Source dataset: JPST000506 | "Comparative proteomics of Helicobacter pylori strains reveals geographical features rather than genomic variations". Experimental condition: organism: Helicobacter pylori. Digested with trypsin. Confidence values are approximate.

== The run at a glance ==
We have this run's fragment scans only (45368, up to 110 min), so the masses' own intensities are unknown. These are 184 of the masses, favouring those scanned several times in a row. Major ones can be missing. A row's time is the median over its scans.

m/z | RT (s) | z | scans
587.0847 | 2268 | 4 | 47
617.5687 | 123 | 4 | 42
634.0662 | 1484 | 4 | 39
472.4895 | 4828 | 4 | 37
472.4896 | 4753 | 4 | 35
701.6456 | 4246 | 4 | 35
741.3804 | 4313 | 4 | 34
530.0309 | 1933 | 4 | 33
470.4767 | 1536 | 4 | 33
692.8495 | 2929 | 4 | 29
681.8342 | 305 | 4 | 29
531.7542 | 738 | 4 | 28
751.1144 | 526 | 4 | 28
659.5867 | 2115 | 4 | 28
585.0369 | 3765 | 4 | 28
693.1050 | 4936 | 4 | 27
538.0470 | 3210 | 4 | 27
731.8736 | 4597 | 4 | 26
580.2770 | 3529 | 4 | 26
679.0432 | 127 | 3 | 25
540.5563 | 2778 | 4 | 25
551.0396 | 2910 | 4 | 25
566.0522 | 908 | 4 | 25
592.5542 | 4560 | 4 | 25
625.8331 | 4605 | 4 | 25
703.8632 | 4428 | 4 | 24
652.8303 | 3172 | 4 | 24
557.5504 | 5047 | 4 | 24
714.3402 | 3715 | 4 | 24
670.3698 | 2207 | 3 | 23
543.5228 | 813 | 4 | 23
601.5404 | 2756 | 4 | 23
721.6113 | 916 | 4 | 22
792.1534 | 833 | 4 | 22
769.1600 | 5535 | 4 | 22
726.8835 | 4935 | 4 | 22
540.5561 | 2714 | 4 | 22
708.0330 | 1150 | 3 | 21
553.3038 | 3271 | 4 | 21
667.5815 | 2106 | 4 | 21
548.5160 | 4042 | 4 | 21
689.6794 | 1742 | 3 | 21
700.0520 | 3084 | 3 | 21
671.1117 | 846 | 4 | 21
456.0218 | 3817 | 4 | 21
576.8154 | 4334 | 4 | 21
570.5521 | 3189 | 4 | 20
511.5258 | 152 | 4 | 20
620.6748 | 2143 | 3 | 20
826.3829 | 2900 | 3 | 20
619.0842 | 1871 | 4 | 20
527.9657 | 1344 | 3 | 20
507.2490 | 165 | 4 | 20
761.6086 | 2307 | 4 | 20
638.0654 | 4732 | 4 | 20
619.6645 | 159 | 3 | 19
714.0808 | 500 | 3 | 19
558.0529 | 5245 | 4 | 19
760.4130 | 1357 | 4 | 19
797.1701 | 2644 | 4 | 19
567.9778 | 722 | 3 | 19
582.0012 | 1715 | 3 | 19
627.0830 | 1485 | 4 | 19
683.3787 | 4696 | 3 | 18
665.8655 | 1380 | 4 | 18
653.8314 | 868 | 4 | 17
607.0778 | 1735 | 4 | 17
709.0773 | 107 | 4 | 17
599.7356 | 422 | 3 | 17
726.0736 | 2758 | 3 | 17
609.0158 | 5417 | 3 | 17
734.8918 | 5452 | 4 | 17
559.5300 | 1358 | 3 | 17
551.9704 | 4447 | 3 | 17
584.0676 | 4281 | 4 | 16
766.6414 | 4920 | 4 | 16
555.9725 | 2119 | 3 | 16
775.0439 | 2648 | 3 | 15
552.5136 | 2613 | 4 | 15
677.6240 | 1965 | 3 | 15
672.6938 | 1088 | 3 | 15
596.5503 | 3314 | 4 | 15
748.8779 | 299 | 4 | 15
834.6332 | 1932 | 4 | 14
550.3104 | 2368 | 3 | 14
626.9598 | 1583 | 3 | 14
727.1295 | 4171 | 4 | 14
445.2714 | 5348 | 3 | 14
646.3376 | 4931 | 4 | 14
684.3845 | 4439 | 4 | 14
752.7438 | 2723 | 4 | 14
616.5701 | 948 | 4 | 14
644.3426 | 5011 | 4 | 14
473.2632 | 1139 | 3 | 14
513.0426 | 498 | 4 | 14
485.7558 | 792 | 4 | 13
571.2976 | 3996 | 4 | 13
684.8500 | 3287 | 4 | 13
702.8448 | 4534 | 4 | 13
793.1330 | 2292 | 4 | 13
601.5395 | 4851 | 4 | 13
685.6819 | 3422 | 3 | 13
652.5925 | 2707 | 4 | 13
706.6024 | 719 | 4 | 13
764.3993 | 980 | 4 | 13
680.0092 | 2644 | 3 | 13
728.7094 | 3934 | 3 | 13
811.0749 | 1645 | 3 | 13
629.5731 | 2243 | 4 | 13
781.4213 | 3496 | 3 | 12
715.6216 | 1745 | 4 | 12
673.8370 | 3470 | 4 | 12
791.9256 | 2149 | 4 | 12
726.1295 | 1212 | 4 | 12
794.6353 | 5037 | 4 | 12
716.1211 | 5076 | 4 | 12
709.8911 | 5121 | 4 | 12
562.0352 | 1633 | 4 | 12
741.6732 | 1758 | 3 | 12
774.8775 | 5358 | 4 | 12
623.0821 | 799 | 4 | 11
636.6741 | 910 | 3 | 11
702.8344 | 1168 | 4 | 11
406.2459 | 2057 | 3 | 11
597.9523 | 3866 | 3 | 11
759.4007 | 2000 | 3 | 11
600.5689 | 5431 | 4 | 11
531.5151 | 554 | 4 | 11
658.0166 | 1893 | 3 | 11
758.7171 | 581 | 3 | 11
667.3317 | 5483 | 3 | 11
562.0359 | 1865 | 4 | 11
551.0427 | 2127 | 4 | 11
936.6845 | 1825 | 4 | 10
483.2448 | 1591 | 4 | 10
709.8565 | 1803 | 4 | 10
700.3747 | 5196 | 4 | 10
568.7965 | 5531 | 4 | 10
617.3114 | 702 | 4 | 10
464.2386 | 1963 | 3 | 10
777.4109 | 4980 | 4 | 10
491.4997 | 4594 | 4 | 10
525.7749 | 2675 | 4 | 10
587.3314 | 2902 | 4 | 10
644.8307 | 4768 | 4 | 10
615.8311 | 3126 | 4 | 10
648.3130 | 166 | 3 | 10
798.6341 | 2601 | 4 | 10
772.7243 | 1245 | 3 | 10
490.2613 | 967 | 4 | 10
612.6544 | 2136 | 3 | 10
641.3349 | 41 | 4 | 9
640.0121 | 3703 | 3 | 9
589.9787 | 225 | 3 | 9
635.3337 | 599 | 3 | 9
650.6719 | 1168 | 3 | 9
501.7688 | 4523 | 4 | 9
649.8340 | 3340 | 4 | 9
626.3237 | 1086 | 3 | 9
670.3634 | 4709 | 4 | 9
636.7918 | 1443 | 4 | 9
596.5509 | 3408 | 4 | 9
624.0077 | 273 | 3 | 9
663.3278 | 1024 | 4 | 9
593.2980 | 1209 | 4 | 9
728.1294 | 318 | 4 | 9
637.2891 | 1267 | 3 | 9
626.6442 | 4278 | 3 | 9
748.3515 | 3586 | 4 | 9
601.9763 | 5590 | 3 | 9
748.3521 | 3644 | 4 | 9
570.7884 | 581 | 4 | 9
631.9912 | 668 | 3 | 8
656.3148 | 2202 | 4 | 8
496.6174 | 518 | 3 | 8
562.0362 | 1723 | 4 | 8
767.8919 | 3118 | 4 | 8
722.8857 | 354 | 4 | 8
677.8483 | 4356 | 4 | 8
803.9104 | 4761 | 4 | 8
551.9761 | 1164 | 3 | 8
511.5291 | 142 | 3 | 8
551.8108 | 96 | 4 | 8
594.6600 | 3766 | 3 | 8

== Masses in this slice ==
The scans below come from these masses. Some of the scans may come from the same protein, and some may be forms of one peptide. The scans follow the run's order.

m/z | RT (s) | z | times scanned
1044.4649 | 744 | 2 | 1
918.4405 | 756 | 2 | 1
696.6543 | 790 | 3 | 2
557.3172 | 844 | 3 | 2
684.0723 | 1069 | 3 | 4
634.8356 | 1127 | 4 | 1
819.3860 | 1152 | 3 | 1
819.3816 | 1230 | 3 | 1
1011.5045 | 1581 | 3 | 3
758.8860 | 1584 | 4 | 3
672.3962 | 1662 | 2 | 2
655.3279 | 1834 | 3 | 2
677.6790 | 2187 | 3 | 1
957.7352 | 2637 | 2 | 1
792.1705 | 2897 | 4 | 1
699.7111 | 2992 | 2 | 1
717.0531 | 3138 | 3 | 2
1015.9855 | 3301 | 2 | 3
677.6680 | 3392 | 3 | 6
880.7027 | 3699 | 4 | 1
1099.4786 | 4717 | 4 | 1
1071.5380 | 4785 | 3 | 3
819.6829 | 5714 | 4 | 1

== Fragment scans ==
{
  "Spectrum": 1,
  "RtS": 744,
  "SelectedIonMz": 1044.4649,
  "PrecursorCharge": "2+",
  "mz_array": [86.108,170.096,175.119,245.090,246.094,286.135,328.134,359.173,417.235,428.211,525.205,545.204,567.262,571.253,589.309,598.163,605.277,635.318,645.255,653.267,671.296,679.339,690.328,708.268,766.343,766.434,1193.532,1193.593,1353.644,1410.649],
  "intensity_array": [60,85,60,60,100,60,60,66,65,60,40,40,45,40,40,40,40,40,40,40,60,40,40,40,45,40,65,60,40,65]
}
Shortlist:
* NMITAFGC[+57.0215]GIQESFDIER [almost certain]
Source protein: DNA gyrase subunit B (gyrB, P55992)
Peak identities: {"y1": 175.119, "b2": 246.094, "b3": 359.173, "y3": 417.235, "int. GIQE": 428.211, "y5": 679.339, "y6": 766.343, "b11": 1193.532, "y10": 1193.593, "y11": 1353.644, "y12": 1410.649}

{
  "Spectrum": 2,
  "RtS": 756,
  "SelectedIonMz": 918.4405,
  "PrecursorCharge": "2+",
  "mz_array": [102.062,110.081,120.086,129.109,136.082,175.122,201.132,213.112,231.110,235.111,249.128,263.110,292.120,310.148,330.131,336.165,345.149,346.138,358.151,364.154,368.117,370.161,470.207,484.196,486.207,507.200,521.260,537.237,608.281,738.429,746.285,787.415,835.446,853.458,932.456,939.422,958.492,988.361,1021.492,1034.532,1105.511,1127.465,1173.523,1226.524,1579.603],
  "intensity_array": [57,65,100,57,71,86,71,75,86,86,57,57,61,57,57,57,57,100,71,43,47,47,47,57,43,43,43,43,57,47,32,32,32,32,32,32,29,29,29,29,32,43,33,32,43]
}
Shortlist: none found

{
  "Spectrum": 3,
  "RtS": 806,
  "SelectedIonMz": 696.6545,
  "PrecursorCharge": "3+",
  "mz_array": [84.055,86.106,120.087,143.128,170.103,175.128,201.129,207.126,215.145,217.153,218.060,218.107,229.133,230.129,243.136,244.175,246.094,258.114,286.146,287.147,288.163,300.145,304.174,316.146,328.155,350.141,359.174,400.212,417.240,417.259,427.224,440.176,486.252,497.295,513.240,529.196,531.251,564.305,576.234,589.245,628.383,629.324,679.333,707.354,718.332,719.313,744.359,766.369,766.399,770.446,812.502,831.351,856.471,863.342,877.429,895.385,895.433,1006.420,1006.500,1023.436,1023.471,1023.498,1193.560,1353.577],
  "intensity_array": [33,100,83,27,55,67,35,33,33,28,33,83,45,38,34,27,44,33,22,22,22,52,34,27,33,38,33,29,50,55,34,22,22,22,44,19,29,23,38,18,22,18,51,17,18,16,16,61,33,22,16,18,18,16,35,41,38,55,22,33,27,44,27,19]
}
Same neutral mass as scan 1, in a different charge state. The peaks in common include that scan's b2, b3, y3 and y5.
Shortlist:
* NMITAFGC[+57.0215]GIQESFDIER [almost certain]
Source protein: DNA gyrase subunit B (gyrB, P55992)
Peak identities: {"b2": 246.094, "y2-H2O": 286.146, "b3": 359.174, "y3-NH3": 400.212, "y3": 417.240, "b5-H2O": 513.240, "b5": 531.251, "y5": 679.333, "b7-NH3": 718.332, "y6": 766.369, "y7-H2O": 877.429, "b8": 895.385, "y7": 895.433, "y8-NH3": 1006.420, "y8": 1023.471, "b11": 1193.560, "y11": 1353.577}

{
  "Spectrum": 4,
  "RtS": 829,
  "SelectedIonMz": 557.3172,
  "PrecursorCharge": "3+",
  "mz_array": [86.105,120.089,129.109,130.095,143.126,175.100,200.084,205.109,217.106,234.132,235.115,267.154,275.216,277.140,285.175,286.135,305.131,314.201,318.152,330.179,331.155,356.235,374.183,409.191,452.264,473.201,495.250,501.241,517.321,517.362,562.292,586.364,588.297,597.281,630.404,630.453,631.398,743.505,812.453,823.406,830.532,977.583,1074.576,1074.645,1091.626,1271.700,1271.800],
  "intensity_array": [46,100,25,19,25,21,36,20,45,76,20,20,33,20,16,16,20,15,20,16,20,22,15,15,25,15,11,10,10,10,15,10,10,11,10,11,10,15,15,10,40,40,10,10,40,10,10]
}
Shortlist:
* NFFGLNFSLLEIKK [almost certain]
Source protein: Alanine--tRNA ligase (alaS, Q9ZJY5)
Peak identities: {"a2": 234.132, "y2": 275.216, "b3": 409.191, "y4": 517.321, "y5": 630.404, "y11(2+)": 631.398, "y6": 743.505, "b7-NH3": 823.406, "y7": 830.532, "y8": 977.583, "y9-NH3": 1074.645, "y9": 1091.626}

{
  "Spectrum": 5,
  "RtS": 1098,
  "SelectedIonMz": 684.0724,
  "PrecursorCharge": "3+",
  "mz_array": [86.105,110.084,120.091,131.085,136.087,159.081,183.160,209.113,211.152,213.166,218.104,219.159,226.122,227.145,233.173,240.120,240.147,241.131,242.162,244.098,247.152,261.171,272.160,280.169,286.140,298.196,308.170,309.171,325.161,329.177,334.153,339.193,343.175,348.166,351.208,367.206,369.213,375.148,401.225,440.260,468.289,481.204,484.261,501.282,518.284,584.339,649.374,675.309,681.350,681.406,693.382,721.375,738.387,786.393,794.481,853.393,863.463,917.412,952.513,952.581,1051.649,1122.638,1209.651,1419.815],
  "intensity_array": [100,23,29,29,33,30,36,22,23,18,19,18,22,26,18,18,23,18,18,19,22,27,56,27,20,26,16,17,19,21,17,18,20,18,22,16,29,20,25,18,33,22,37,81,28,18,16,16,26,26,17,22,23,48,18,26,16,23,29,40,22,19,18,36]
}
Shortlist:
* SALFVLPLSAVSALNVHALK [almost certain]
Source protein: GTPase Obg (obgE, A0A7K1NYP9)
Peak identities: {"a2": 131.085, "b2": 159.081, "b3": 272.160, "int. VHA": 308.170, "int. AVSA": 329.177, "int. PLSA": 369.213, "b4-H2O": 401.225, "y4": 468.289, "b5": 518.284, "y6": 681.406, "y7": 794.481, "b19(2+)": 952.513, "y9": 952.581, "y10": 1051.649, "y11": 1122.638, "y12": 1209.651, "y14": 1419.815}

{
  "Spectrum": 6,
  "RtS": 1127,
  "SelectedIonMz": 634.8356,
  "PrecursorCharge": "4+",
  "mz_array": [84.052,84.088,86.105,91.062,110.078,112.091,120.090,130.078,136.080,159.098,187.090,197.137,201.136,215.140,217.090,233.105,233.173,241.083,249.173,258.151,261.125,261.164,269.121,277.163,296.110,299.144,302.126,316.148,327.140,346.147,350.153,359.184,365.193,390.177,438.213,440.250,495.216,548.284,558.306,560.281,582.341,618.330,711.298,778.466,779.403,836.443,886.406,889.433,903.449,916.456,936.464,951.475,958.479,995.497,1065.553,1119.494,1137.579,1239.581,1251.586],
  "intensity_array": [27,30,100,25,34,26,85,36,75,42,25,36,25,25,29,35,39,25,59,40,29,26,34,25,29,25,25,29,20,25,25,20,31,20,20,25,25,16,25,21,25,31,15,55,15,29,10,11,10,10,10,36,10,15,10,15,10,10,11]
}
Shortlist: no peptide assigned

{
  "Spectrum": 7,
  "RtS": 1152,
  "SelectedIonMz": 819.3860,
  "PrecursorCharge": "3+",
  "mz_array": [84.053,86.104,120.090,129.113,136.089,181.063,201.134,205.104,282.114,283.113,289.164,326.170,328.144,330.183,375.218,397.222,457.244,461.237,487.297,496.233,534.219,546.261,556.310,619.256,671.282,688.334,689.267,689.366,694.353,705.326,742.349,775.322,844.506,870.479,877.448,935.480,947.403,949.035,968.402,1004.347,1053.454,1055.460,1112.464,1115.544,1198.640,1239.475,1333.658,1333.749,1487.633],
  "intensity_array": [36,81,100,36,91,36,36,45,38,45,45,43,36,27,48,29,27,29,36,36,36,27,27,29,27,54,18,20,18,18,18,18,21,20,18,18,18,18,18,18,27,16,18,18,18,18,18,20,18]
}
Shortlist:
* AQGNLSEYDILDMQFALEQNR picked at isotope +1 [about even]
* AQGN[+0.9840]LSEYDILDMQFALEQNR [less likely]
Source protein: TolC family protein (AM496_06450, A0ABD4B4D6), if the peptide is right
Peak identities for the first candidate: {"imm. R": 129.113, "y2": 289.164, "y5(2+)": 330.183, "y4": 546.261, "y7": 877.448}

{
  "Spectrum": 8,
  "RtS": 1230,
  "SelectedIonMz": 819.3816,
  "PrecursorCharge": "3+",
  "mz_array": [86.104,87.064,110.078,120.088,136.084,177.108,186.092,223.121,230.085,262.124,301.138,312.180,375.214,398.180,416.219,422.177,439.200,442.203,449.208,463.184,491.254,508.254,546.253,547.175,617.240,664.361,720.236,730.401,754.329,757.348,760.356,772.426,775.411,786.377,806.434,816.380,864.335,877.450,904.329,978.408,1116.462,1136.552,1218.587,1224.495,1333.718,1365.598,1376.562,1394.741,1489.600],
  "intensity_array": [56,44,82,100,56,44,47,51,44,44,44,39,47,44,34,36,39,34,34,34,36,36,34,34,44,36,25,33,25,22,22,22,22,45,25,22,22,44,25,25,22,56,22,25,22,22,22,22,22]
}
Shortlist:
* AQGNLSEYDILDMQFALEQNR picked at isotope +1 [more likely than not]
* AQGN[+0.9840]LSEYDILDMQFALEQNR [less likely]
Source protein: TolC family protein (AM496_06450, A0ABD4B4D6)
Peak identities for the first candidate: {"y4": 546.253, "y6": 730.401, "y7": 877.450, "b9": 978.408, "y9": 1136.552}

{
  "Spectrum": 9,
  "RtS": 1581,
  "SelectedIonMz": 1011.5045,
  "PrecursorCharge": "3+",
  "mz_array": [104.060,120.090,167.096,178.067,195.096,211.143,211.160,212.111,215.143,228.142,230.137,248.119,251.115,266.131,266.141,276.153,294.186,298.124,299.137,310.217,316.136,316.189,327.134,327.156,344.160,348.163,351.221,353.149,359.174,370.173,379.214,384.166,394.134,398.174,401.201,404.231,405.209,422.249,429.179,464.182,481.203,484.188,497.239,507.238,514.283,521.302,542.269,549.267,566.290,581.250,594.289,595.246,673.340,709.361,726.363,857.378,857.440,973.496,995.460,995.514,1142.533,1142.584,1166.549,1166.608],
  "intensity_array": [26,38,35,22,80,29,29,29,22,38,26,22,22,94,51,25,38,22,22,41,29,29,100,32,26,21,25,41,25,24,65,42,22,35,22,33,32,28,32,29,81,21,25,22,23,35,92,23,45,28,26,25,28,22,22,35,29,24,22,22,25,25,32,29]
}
Shortlist:
* GHAIYPSMPLVPNDATLLFTNAGMVQFK [highly likely]
Source protein: a variant or close relative of Alanine--tRNA ligase (alaS, Q9ZJY5)
Peak identities: {"a2": 167.096, "b2": 195.096, "b3-H2O": 248.119, "b3": 266.131, "y2": 294.186, "int. PSM-H2O": 298.124, "int. PLV": 310.217, "int. PSM": 316.136, "int. PND": 327.134, "int. TNAG": 344.160, "int. YPS": 348.163, "a4": 351.221, "int. MVQ": 359.174, "b4": 379.214, "int. PNDA": 398.174, "int. DATL": 401.201, "y3-H2O": 404.231, "y3-NH3": 405.209, "y3": 422.249, "a5": 514.283, "y4": 521.302, "b5": 542.269, "y6": 709.361, "b7": 726.363, "b8": 857.378, "y9": 995.514, "y10": 1142.584, "b11": 1166.608}

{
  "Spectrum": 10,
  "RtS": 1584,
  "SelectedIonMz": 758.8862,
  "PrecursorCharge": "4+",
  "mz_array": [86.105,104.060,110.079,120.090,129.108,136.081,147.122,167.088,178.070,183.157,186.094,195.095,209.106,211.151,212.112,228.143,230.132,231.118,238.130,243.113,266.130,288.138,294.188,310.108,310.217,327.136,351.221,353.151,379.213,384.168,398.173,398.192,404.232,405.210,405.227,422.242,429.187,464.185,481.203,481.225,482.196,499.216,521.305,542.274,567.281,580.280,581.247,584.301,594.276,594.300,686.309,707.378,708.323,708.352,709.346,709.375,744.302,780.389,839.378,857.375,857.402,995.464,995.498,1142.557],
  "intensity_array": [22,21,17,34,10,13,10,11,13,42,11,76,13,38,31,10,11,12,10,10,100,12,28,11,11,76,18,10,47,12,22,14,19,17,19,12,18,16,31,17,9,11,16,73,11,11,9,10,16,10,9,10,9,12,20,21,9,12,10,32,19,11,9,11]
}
Same neutral mass as scan 9, at another charge and at about the same time. Shared peaks include that scan's b3, b4, b5, y2, y3, y4, y6 and y9.
Shortlist:
* GHAIYPSMPLVPNDATLLFTNAGMVQFK [highly likely]
Source protein: a variant or close relative of Alanine--tRNA ligase (alaS, Q9ZJY5)
Peak identities: {"a2": 167.088, "b2": 195.095, "a3": 238.130, "int. NAG": 243.113, "b3": 266.130, "int. GMV": 288.138, "y2": 294.188, "int. PLV": 310.217, "int. PND": 327.136, "a4": 351.221, "b4": 379.213, "int. PNDA": 398.173, "y3-H2O": 404.232, "y3-NH3": 405.210, "y3": 422.242, "b8(2+)": 429.187, "int. PNDAT": 499.216, "y4": 521.305, "b5": 542.274, "b7-H2O": 708.352, "y6": 709.375, "y7": 780.389, "b8-H2O": 839.378, "b8": 857.402, "y9": 995.498, "y10": 1142.557}

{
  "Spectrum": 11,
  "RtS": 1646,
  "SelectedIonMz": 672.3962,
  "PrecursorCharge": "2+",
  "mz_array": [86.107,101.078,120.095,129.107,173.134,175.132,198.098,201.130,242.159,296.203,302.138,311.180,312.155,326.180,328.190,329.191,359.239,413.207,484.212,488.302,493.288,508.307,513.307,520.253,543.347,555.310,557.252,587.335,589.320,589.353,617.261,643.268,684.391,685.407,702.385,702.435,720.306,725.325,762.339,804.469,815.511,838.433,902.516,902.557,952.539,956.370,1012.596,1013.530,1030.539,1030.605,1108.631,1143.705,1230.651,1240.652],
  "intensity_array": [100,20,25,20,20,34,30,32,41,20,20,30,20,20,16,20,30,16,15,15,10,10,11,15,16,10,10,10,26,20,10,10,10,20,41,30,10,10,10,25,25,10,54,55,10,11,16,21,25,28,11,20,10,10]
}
Shortlist:
* LSIQSILTEALR [almost certain]
Source protein: Peptide ABC transporter ATP-binding protein (AA973_01235, A0A1A9H949)
Peak identities: {"a2": 173.134, "b2": 201.130, "b3-H2O": 296.203, "int. TEA": 302.138, "int. SIQ-H2O": 311.180, "int. SIQ": 329.191, "y3": 359.239, "y4": 488.302, "y5": 589.320, "y6-H2O": 684.391, "y6-NH3": 685.407, "y6": 702.435, "y7": 815.511, "y8": 902.516, "y9-H2O": 1012.596, "y9-NH3": 1013.530, "y9": 1030.605, "y10": 1143.705}

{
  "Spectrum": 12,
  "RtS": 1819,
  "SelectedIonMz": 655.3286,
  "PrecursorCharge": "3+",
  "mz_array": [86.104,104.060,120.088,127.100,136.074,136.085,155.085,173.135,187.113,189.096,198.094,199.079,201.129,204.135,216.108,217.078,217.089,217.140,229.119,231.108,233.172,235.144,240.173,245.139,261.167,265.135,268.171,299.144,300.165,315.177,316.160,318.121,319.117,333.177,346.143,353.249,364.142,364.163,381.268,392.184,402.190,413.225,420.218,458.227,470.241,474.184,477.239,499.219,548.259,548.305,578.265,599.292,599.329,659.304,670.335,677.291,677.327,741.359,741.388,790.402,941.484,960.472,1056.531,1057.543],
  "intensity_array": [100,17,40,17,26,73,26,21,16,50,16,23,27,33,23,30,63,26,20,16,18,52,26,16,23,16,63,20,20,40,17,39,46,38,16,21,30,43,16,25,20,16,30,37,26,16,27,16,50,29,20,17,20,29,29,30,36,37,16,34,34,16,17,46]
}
Shortlist:
* SEFLMADIPGIIEGASEGK [almost certain]
Source protein: GTPase Obg (obgE, A0A7K1NYP9)
Peak identities: {"y2-NH3": 187.113, "b2-H2O": 199.079, "y2": 204.135, "b2": 217.078, "y3-H2O": 315.177, "y3-NH3": 316.160, "y3": 333.177, "b3-H2O": 346.143, "b3": 364.142, "y4-H2O": 402.190, "y4": 420.218, "b4": 477.239, "y6": 548.259, "y7-H2O": 659.304, "y14-NH3(2+)": 670.335, "y7": 677.327, "y8": 790.402, "y10": 960.472, "y11": 1057.543}

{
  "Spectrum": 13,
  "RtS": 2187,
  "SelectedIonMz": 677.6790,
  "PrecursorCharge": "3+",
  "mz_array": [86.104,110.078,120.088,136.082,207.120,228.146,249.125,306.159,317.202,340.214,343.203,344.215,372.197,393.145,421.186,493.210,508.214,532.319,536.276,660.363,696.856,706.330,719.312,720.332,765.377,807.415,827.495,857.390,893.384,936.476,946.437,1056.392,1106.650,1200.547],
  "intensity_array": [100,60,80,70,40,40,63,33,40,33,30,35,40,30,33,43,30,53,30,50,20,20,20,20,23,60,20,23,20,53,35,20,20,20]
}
Shortlist:
* MSFEFIGIGLEFQNTGIK [about even]
Source protein: a variant or close relative of GDP-mannose 4,6-dehydratase (gmd, O24885), if the peptide is right
Peak identities: {"y5": 532.319, "y6": 660.363, "y7": 807.415, "y8": 936.476}

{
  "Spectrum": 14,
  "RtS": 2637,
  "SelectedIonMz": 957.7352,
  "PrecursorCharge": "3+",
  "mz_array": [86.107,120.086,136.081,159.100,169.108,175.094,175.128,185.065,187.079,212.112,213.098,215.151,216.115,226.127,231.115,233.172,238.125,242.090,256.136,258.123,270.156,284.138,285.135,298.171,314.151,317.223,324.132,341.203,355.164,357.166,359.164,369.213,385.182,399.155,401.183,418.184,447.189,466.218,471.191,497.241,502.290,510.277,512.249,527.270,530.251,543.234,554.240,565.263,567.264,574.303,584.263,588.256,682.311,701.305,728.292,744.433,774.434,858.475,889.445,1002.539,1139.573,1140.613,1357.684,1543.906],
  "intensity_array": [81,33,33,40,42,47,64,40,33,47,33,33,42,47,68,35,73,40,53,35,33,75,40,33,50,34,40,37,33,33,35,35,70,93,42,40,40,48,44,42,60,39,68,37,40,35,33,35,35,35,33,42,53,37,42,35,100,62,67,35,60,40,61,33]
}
Shortlist:
* EAQHM[+15.9949]PKGFFDPYSSNLNHWDSTF [about even]
* GGSGGSYGRGSRGGSGGSYGGGGSGGGYGGGSGSR picked at isotope +1 [less likely]
Source protein: Lipoprotein (DD776_00690, A0A083YEX5), if the peptide is right
Peak identities for the first candidate: {"b4": 466.218, "y9(2+)": 567.264, "b12(2+)": 701.305}

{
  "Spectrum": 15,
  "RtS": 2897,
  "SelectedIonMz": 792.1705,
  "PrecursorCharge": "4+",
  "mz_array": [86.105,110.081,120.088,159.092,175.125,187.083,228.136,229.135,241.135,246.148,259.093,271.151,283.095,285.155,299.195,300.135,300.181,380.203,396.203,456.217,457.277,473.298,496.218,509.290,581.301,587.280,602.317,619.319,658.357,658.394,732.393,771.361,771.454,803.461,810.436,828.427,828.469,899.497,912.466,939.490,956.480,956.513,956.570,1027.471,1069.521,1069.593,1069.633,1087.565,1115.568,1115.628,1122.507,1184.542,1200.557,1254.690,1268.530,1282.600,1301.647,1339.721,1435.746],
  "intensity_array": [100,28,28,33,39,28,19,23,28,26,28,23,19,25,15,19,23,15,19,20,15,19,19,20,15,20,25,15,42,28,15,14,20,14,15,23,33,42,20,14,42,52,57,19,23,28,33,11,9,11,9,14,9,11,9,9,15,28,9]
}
Shortlist:
* DALNASSLEPSDVDSVILGNVLGAGLGQNIAR [highly likely]
Source protein: Acetyl CoA acetyltransferase (BCM300_00725, A0A238GUZ9)
Peak identities: {"y1": 175.125, "int. GLG": 228.136, "y2-NH3": 229.135, "y2": 246.148, "int. LGN": 285.155, "b4-H2O": 396.203, "y4": 473.298, "y6": 658.357, "y7": 771.454, "y8": 828.469, "y9": 899.497, "y10-NH3": 939.490, "y10": 956.513, "y11": 1069.593, "b12": 1200.557, "b13-NH3": 1282.600, "y14": 1339.721, "y15-NH3": 1435.746}

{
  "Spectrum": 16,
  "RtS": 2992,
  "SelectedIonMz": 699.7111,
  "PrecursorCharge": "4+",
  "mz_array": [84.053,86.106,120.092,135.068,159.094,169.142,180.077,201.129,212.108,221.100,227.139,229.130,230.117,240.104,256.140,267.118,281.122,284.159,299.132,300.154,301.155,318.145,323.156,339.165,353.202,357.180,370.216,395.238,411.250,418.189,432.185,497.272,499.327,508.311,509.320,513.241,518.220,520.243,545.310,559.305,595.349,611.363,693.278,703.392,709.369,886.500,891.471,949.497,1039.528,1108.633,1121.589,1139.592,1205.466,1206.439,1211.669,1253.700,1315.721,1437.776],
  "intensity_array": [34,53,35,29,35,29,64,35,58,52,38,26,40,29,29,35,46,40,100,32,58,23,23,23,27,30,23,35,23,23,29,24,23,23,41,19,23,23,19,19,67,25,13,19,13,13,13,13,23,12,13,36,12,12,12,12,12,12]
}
Shortlist: unknown

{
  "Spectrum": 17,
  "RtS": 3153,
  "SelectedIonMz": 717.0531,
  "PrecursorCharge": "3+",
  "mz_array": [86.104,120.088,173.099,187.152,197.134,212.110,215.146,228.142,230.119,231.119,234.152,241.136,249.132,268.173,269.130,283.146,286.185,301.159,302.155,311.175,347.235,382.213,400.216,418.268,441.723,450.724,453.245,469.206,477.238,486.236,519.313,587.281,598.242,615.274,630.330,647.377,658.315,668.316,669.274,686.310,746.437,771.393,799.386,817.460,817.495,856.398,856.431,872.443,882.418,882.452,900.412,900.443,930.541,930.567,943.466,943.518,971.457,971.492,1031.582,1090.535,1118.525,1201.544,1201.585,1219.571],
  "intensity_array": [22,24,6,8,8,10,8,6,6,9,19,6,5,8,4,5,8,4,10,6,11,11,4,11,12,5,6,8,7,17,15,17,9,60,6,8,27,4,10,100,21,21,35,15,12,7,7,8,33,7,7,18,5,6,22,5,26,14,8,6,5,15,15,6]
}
Shortlist:
* REAEEAVNAFTLAVETALSK [highly likely]
Source protein: DNA-binding protein HU (HGK51_04090, A0ABD7CCD5)
Peak identities: {"y2": 234.152, "b2-NH3": 269.130, "y3": 347.235, "y4": 418.268, "b4-NH3": 469.206, "b9-NH3(2+)": 477.238, "b4": 486.236, "y5": 519.313, "a5": 587.281, "b5-NH3": 598.242, "b5": 615.274, "y6-H2O": 630.330, "a6": 658.315, "b6-H2O": 668.316, "b6-NH3": 669.274, "b6": 686.310, "b8-NH3": 882.418, "b11-NH3": 1201.544}

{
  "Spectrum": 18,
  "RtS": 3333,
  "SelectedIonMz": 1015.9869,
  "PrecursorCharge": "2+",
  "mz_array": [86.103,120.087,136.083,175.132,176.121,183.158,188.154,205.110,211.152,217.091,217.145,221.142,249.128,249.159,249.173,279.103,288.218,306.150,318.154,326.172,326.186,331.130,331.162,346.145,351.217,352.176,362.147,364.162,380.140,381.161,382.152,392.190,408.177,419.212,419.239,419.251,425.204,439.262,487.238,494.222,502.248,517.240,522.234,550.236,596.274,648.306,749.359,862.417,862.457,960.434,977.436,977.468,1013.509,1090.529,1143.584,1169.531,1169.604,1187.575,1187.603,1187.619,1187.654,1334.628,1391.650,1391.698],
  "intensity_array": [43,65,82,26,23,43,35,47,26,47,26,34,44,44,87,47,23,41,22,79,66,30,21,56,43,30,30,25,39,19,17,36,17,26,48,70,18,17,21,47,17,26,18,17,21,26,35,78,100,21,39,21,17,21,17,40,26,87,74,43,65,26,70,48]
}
Shortlist:
* LYDTFGFPLDLTNDMLR [almost certain]
Source protein: Alanine--tRNA ligase (alaS, Q9ZJY5)
Peak identities: {"a2": 249.159, "int. PLD": 326.172, "int. YDT": 380.140, "b3": 392.190, "y3": 419.239, "y4-NH3": 517.240, "y5": 648.306, "y6": 749.359, "y7": 862.457, "y8-NH3": 960.434, "y8": 977.468, "y9": 1090.529, "b10": 1169.531, "y10-H2O": 1169.604, "y10": 1187.603, "y11": 1334.628, "y12": 1391.698}

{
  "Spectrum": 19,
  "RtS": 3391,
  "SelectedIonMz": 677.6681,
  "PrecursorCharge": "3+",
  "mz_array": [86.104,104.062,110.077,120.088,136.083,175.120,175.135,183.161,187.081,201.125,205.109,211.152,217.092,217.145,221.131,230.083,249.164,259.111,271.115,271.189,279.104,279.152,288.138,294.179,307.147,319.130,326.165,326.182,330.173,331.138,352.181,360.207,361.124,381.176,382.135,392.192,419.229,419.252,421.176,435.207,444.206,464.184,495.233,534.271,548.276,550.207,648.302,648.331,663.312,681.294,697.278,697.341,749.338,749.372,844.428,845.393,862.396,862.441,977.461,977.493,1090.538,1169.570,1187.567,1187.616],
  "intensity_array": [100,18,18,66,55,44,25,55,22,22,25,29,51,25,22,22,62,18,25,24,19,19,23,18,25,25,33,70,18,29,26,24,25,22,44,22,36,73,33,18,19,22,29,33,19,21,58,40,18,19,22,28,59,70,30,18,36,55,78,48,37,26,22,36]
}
The same neutral mass as scan 18, at another charge. The peaks in common include scan 18's b3, y5, y6, y7, y8, y9 and y10.
Shortlist:
* LYDTFGFPLDLTNDMLR [almost certain]
Source protein: Alanine--tRNA ligase (alaS, Q9ZJY5)
Peak identities: {"y1": 175.120, "a2": 249.164, "y2-NH3": 271.189, "int. DLT": 330.173, "int. NDM": 361.124, "b3": 392.192, "y3": 419.252, "int. DTFG": 421.176, "int. DLTN": 444.206, "y4": 534.271, "y5": 648.302, "b6": 697.341, "y6": 749.372, "y7-H2O": 844.428, "y7-NH3": 845.393, "y7": 862.441, "y8": 977.461, "y9": 1090.538, "b10": 1169.570, "y10": 1187.616}

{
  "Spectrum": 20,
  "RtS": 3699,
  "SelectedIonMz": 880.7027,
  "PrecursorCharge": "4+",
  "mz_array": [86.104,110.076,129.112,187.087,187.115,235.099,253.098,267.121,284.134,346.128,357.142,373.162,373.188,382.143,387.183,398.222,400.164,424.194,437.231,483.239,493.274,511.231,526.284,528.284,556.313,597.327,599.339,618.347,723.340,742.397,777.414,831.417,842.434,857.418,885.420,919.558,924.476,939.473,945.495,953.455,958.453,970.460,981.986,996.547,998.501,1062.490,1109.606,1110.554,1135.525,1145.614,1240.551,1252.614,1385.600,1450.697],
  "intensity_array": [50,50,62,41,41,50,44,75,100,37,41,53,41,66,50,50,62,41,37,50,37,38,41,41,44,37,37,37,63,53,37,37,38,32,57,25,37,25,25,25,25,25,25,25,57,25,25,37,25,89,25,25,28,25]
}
Shortlist:
* DSVALDHFLIEHGINSVDIEGIGKNDLMNLLK [highly likely]
Source protein: DNA gyrase subunit B (gyrB, P55992)
Peak identities: {"b3-H2O": 284.134, "b4": 373.162, "int. HFL": 398.222, "int. DHF": 400.164, "int. LIEH": 493.274, "b10(2+)": 556.313, "y5": 618.347, "b15(2+)": 831.417, "a8": 857.418, "b8": 885.420, "b17(2+)": 924.476, "b18(2+)": 981.986, "b9": 998.501, "y10": 1145.614}

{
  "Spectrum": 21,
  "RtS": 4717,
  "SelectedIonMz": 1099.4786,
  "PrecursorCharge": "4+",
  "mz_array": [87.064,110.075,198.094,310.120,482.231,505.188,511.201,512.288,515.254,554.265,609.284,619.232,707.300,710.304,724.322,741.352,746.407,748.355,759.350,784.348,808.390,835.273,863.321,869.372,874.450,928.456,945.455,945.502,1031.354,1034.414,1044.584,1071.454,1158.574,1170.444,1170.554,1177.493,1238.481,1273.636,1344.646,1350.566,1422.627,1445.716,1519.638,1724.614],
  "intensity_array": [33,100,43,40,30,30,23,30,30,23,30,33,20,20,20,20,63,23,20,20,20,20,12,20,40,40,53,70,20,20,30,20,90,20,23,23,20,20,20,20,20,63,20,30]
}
Shortlist:
* MGNANMIDSMIHDGLWDAFNDYHMGITADNVAQAYHISR [highly likely]
Source protein: Acetyl CoA acetyltransferase (BCM300_00725, A0A238GUZ9)
Peak identities: {"y4": 512.288, "b6": 619.232, "b13-NH3(2+)": 707.300, "y6": 746.407, "y20(3+)": 759.350, "y15(2+)": 808.390, "y7": 874.450, "y8-NH3": 928.456, "y8": 945.502, "y9": 1044.584, "y10": 1158.574, "y11": 1273.636, "y12": 1344.646, "y13": 1445.716}

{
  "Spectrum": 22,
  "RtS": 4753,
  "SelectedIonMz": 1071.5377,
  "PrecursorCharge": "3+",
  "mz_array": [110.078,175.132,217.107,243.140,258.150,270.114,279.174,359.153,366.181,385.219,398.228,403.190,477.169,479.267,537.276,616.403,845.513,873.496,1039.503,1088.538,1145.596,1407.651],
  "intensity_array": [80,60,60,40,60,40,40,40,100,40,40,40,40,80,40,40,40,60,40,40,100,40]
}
Shortlist:
* HLDIPIAISDATSLTEAGYVGEDVENILTR [about even]
Source protein: ATP-dependent Clp protease ATP-binding subunit ClpX (clpX, O25926), if the peptide is right
Peak identities: {"y2-H2O": 258.150, "b3": 366.181, "b4": 479.267, "y5": 616.403, "y9": 1088.538, "y10": 1145.596}

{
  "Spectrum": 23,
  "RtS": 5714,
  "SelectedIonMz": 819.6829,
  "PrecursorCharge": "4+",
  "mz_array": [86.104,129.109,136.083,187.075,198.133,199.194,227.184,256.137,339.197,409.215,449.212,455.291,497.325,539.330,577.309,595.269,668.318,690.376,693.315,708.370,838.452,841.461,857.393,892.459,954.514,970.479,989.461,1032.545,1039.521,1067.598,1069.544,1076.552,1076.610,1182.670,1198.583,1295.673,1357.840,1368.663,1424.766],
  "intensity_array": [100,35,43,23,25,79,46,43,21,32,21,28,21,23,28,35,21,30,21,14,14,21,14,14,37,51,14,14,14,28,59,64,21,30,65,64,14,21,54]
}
Shortlist:
* IIVEIDRDLLDEVVAITEYPSALLGEFDK [highly likely]
Source protein: a variant or close relative of Glycine--tRNA ligase beta subunit (glyS, P56454)
Peak identities: {"b2": 227.184, "y3": 409.215, "b4": 455.291, "y5": 595.269, "y6": 708.370, "b15-H2O(2+)": 838.452, "y8": 892.459, "b8": 954.514, "y19-H2O(2+)": 1039.521, "b9": 1067.598, "y10": 1076.552, "b11": 1295.673, "y12": 1368.663, "b12": 1424.766}

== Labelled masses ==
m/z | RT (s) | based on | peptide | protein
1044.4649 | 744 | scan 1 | NMITAFGC[+57.0215]GIQESFDIER | gyrB
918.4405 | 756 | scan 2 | unknown | -
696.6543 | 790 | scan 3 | NMITAFGC[+57.0215]GIQESFDIER | gyrB
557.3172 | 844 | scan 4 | NFFGLNFSLLEIKK | alaS
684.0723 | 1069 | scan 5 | SALFVLPLSAVSALNVHALK | obgE
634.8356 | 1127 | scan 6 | unknown | -
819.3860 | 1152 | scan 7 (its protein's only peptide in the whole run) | AQGNLSEYDILDMQFALEQNR picked at isotope +1 (only a guess) | TolC family protein (A0ABD4B4D6), if the peptide is right (rests on one peptide)
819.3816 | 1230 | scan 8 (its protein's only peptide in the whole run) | AQGNLSEYDILDMQFALEQNR picked at isotope +1 (uncertain) | TolC family protein (A0ABD4B4D6) (rests on one peptide)
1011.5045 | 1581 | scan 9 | GHAIYPSMPLVPNDATLLFTNAGMVQFK | a variant or close relative of alaS
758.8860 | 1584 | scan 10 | GHAIYPSMPLVPNDATLLFTNAGMVQFK | a variant or close relative of alaS
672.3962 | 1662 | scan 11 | LSIQSILTEALR | Peptide ABC transporter ATP-binding protein (A0A1A9H949)
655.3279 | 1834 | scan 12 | SEFLMADIPGIIEGASEGK | obgE
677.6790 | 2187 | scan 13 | MSFEFIGIGLEFQNTGIK (uncertain) | a variant or close relative of gmd, if the peptide is right
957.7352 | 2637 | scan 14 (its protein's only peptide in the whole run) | EAQHM[+15.9949]PKGFFDPYSSNLNHWDSTF (uncertain) | Lipoprotein (A0A083YEX5), if the peptide is right (rests on one peptide)
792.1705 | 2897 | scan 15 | DALNASSLEPSDVDSVILGNVLGAGLGQNIAR | Acetyl CoA acetyltransferase (A0A238GUZ9)
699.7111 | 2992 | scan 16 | unknown | -
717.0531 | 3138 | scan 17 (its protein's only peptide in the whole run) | REAEEAVNAFTLAVETALSK | DNA-binding protein HU (A0ABD7CCD5) (rests on one peptide)
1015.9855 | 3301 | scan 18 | LYDTFGFPLDLTNDMLR | alaS
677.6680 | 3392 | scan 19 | LYDTFGFPLDLTNDMLR | alaS
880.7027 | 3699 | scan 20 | DSVALDHFLIEHGINSVDIEGIGKNDLMNLLK | gyrB
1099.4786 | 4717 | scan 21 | MGNANMIDSMIHDGLWDAFNDYHMGITADNVAQAYHISR | Acetyl CoA acetyltransferase (A0A238GUZ9)
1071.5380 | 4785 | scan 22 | HLDIPIAISDATSLTEAGYVGEDVENILTR (uncertain) | clpX, if the peptide is right
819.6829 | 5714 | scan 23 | IIVEIDRDLLDEVVAITEYPSALLGEFDK | a variant or close relative of glyS

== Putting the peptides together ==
- Scans 1, 3 and 20: 2 peptides of DNA gyrase subunit B (gyrB, P55992). These scans cover residues 467-484 and 545-576 of its 773 residues.
- Scans 4, 9, 10, 18 and 19: 3 peptides of Alanine--tRNA ligase (alaS, Q9ZJY5) or of its close relatives.
- Scans 5 and 12: 2 peptides of GTPase Obg (obgE, A0A7K1NYP9). These scans cover residues 204-222 and 333-352 of its 360 residues.
- Scans 15 and 21: 2 peptides of Acetyl CoA acetyltransferase (BCM300_00725, A0A238GUZ9). These scans cover residues 36-67 and 134-172 of its 391 residues.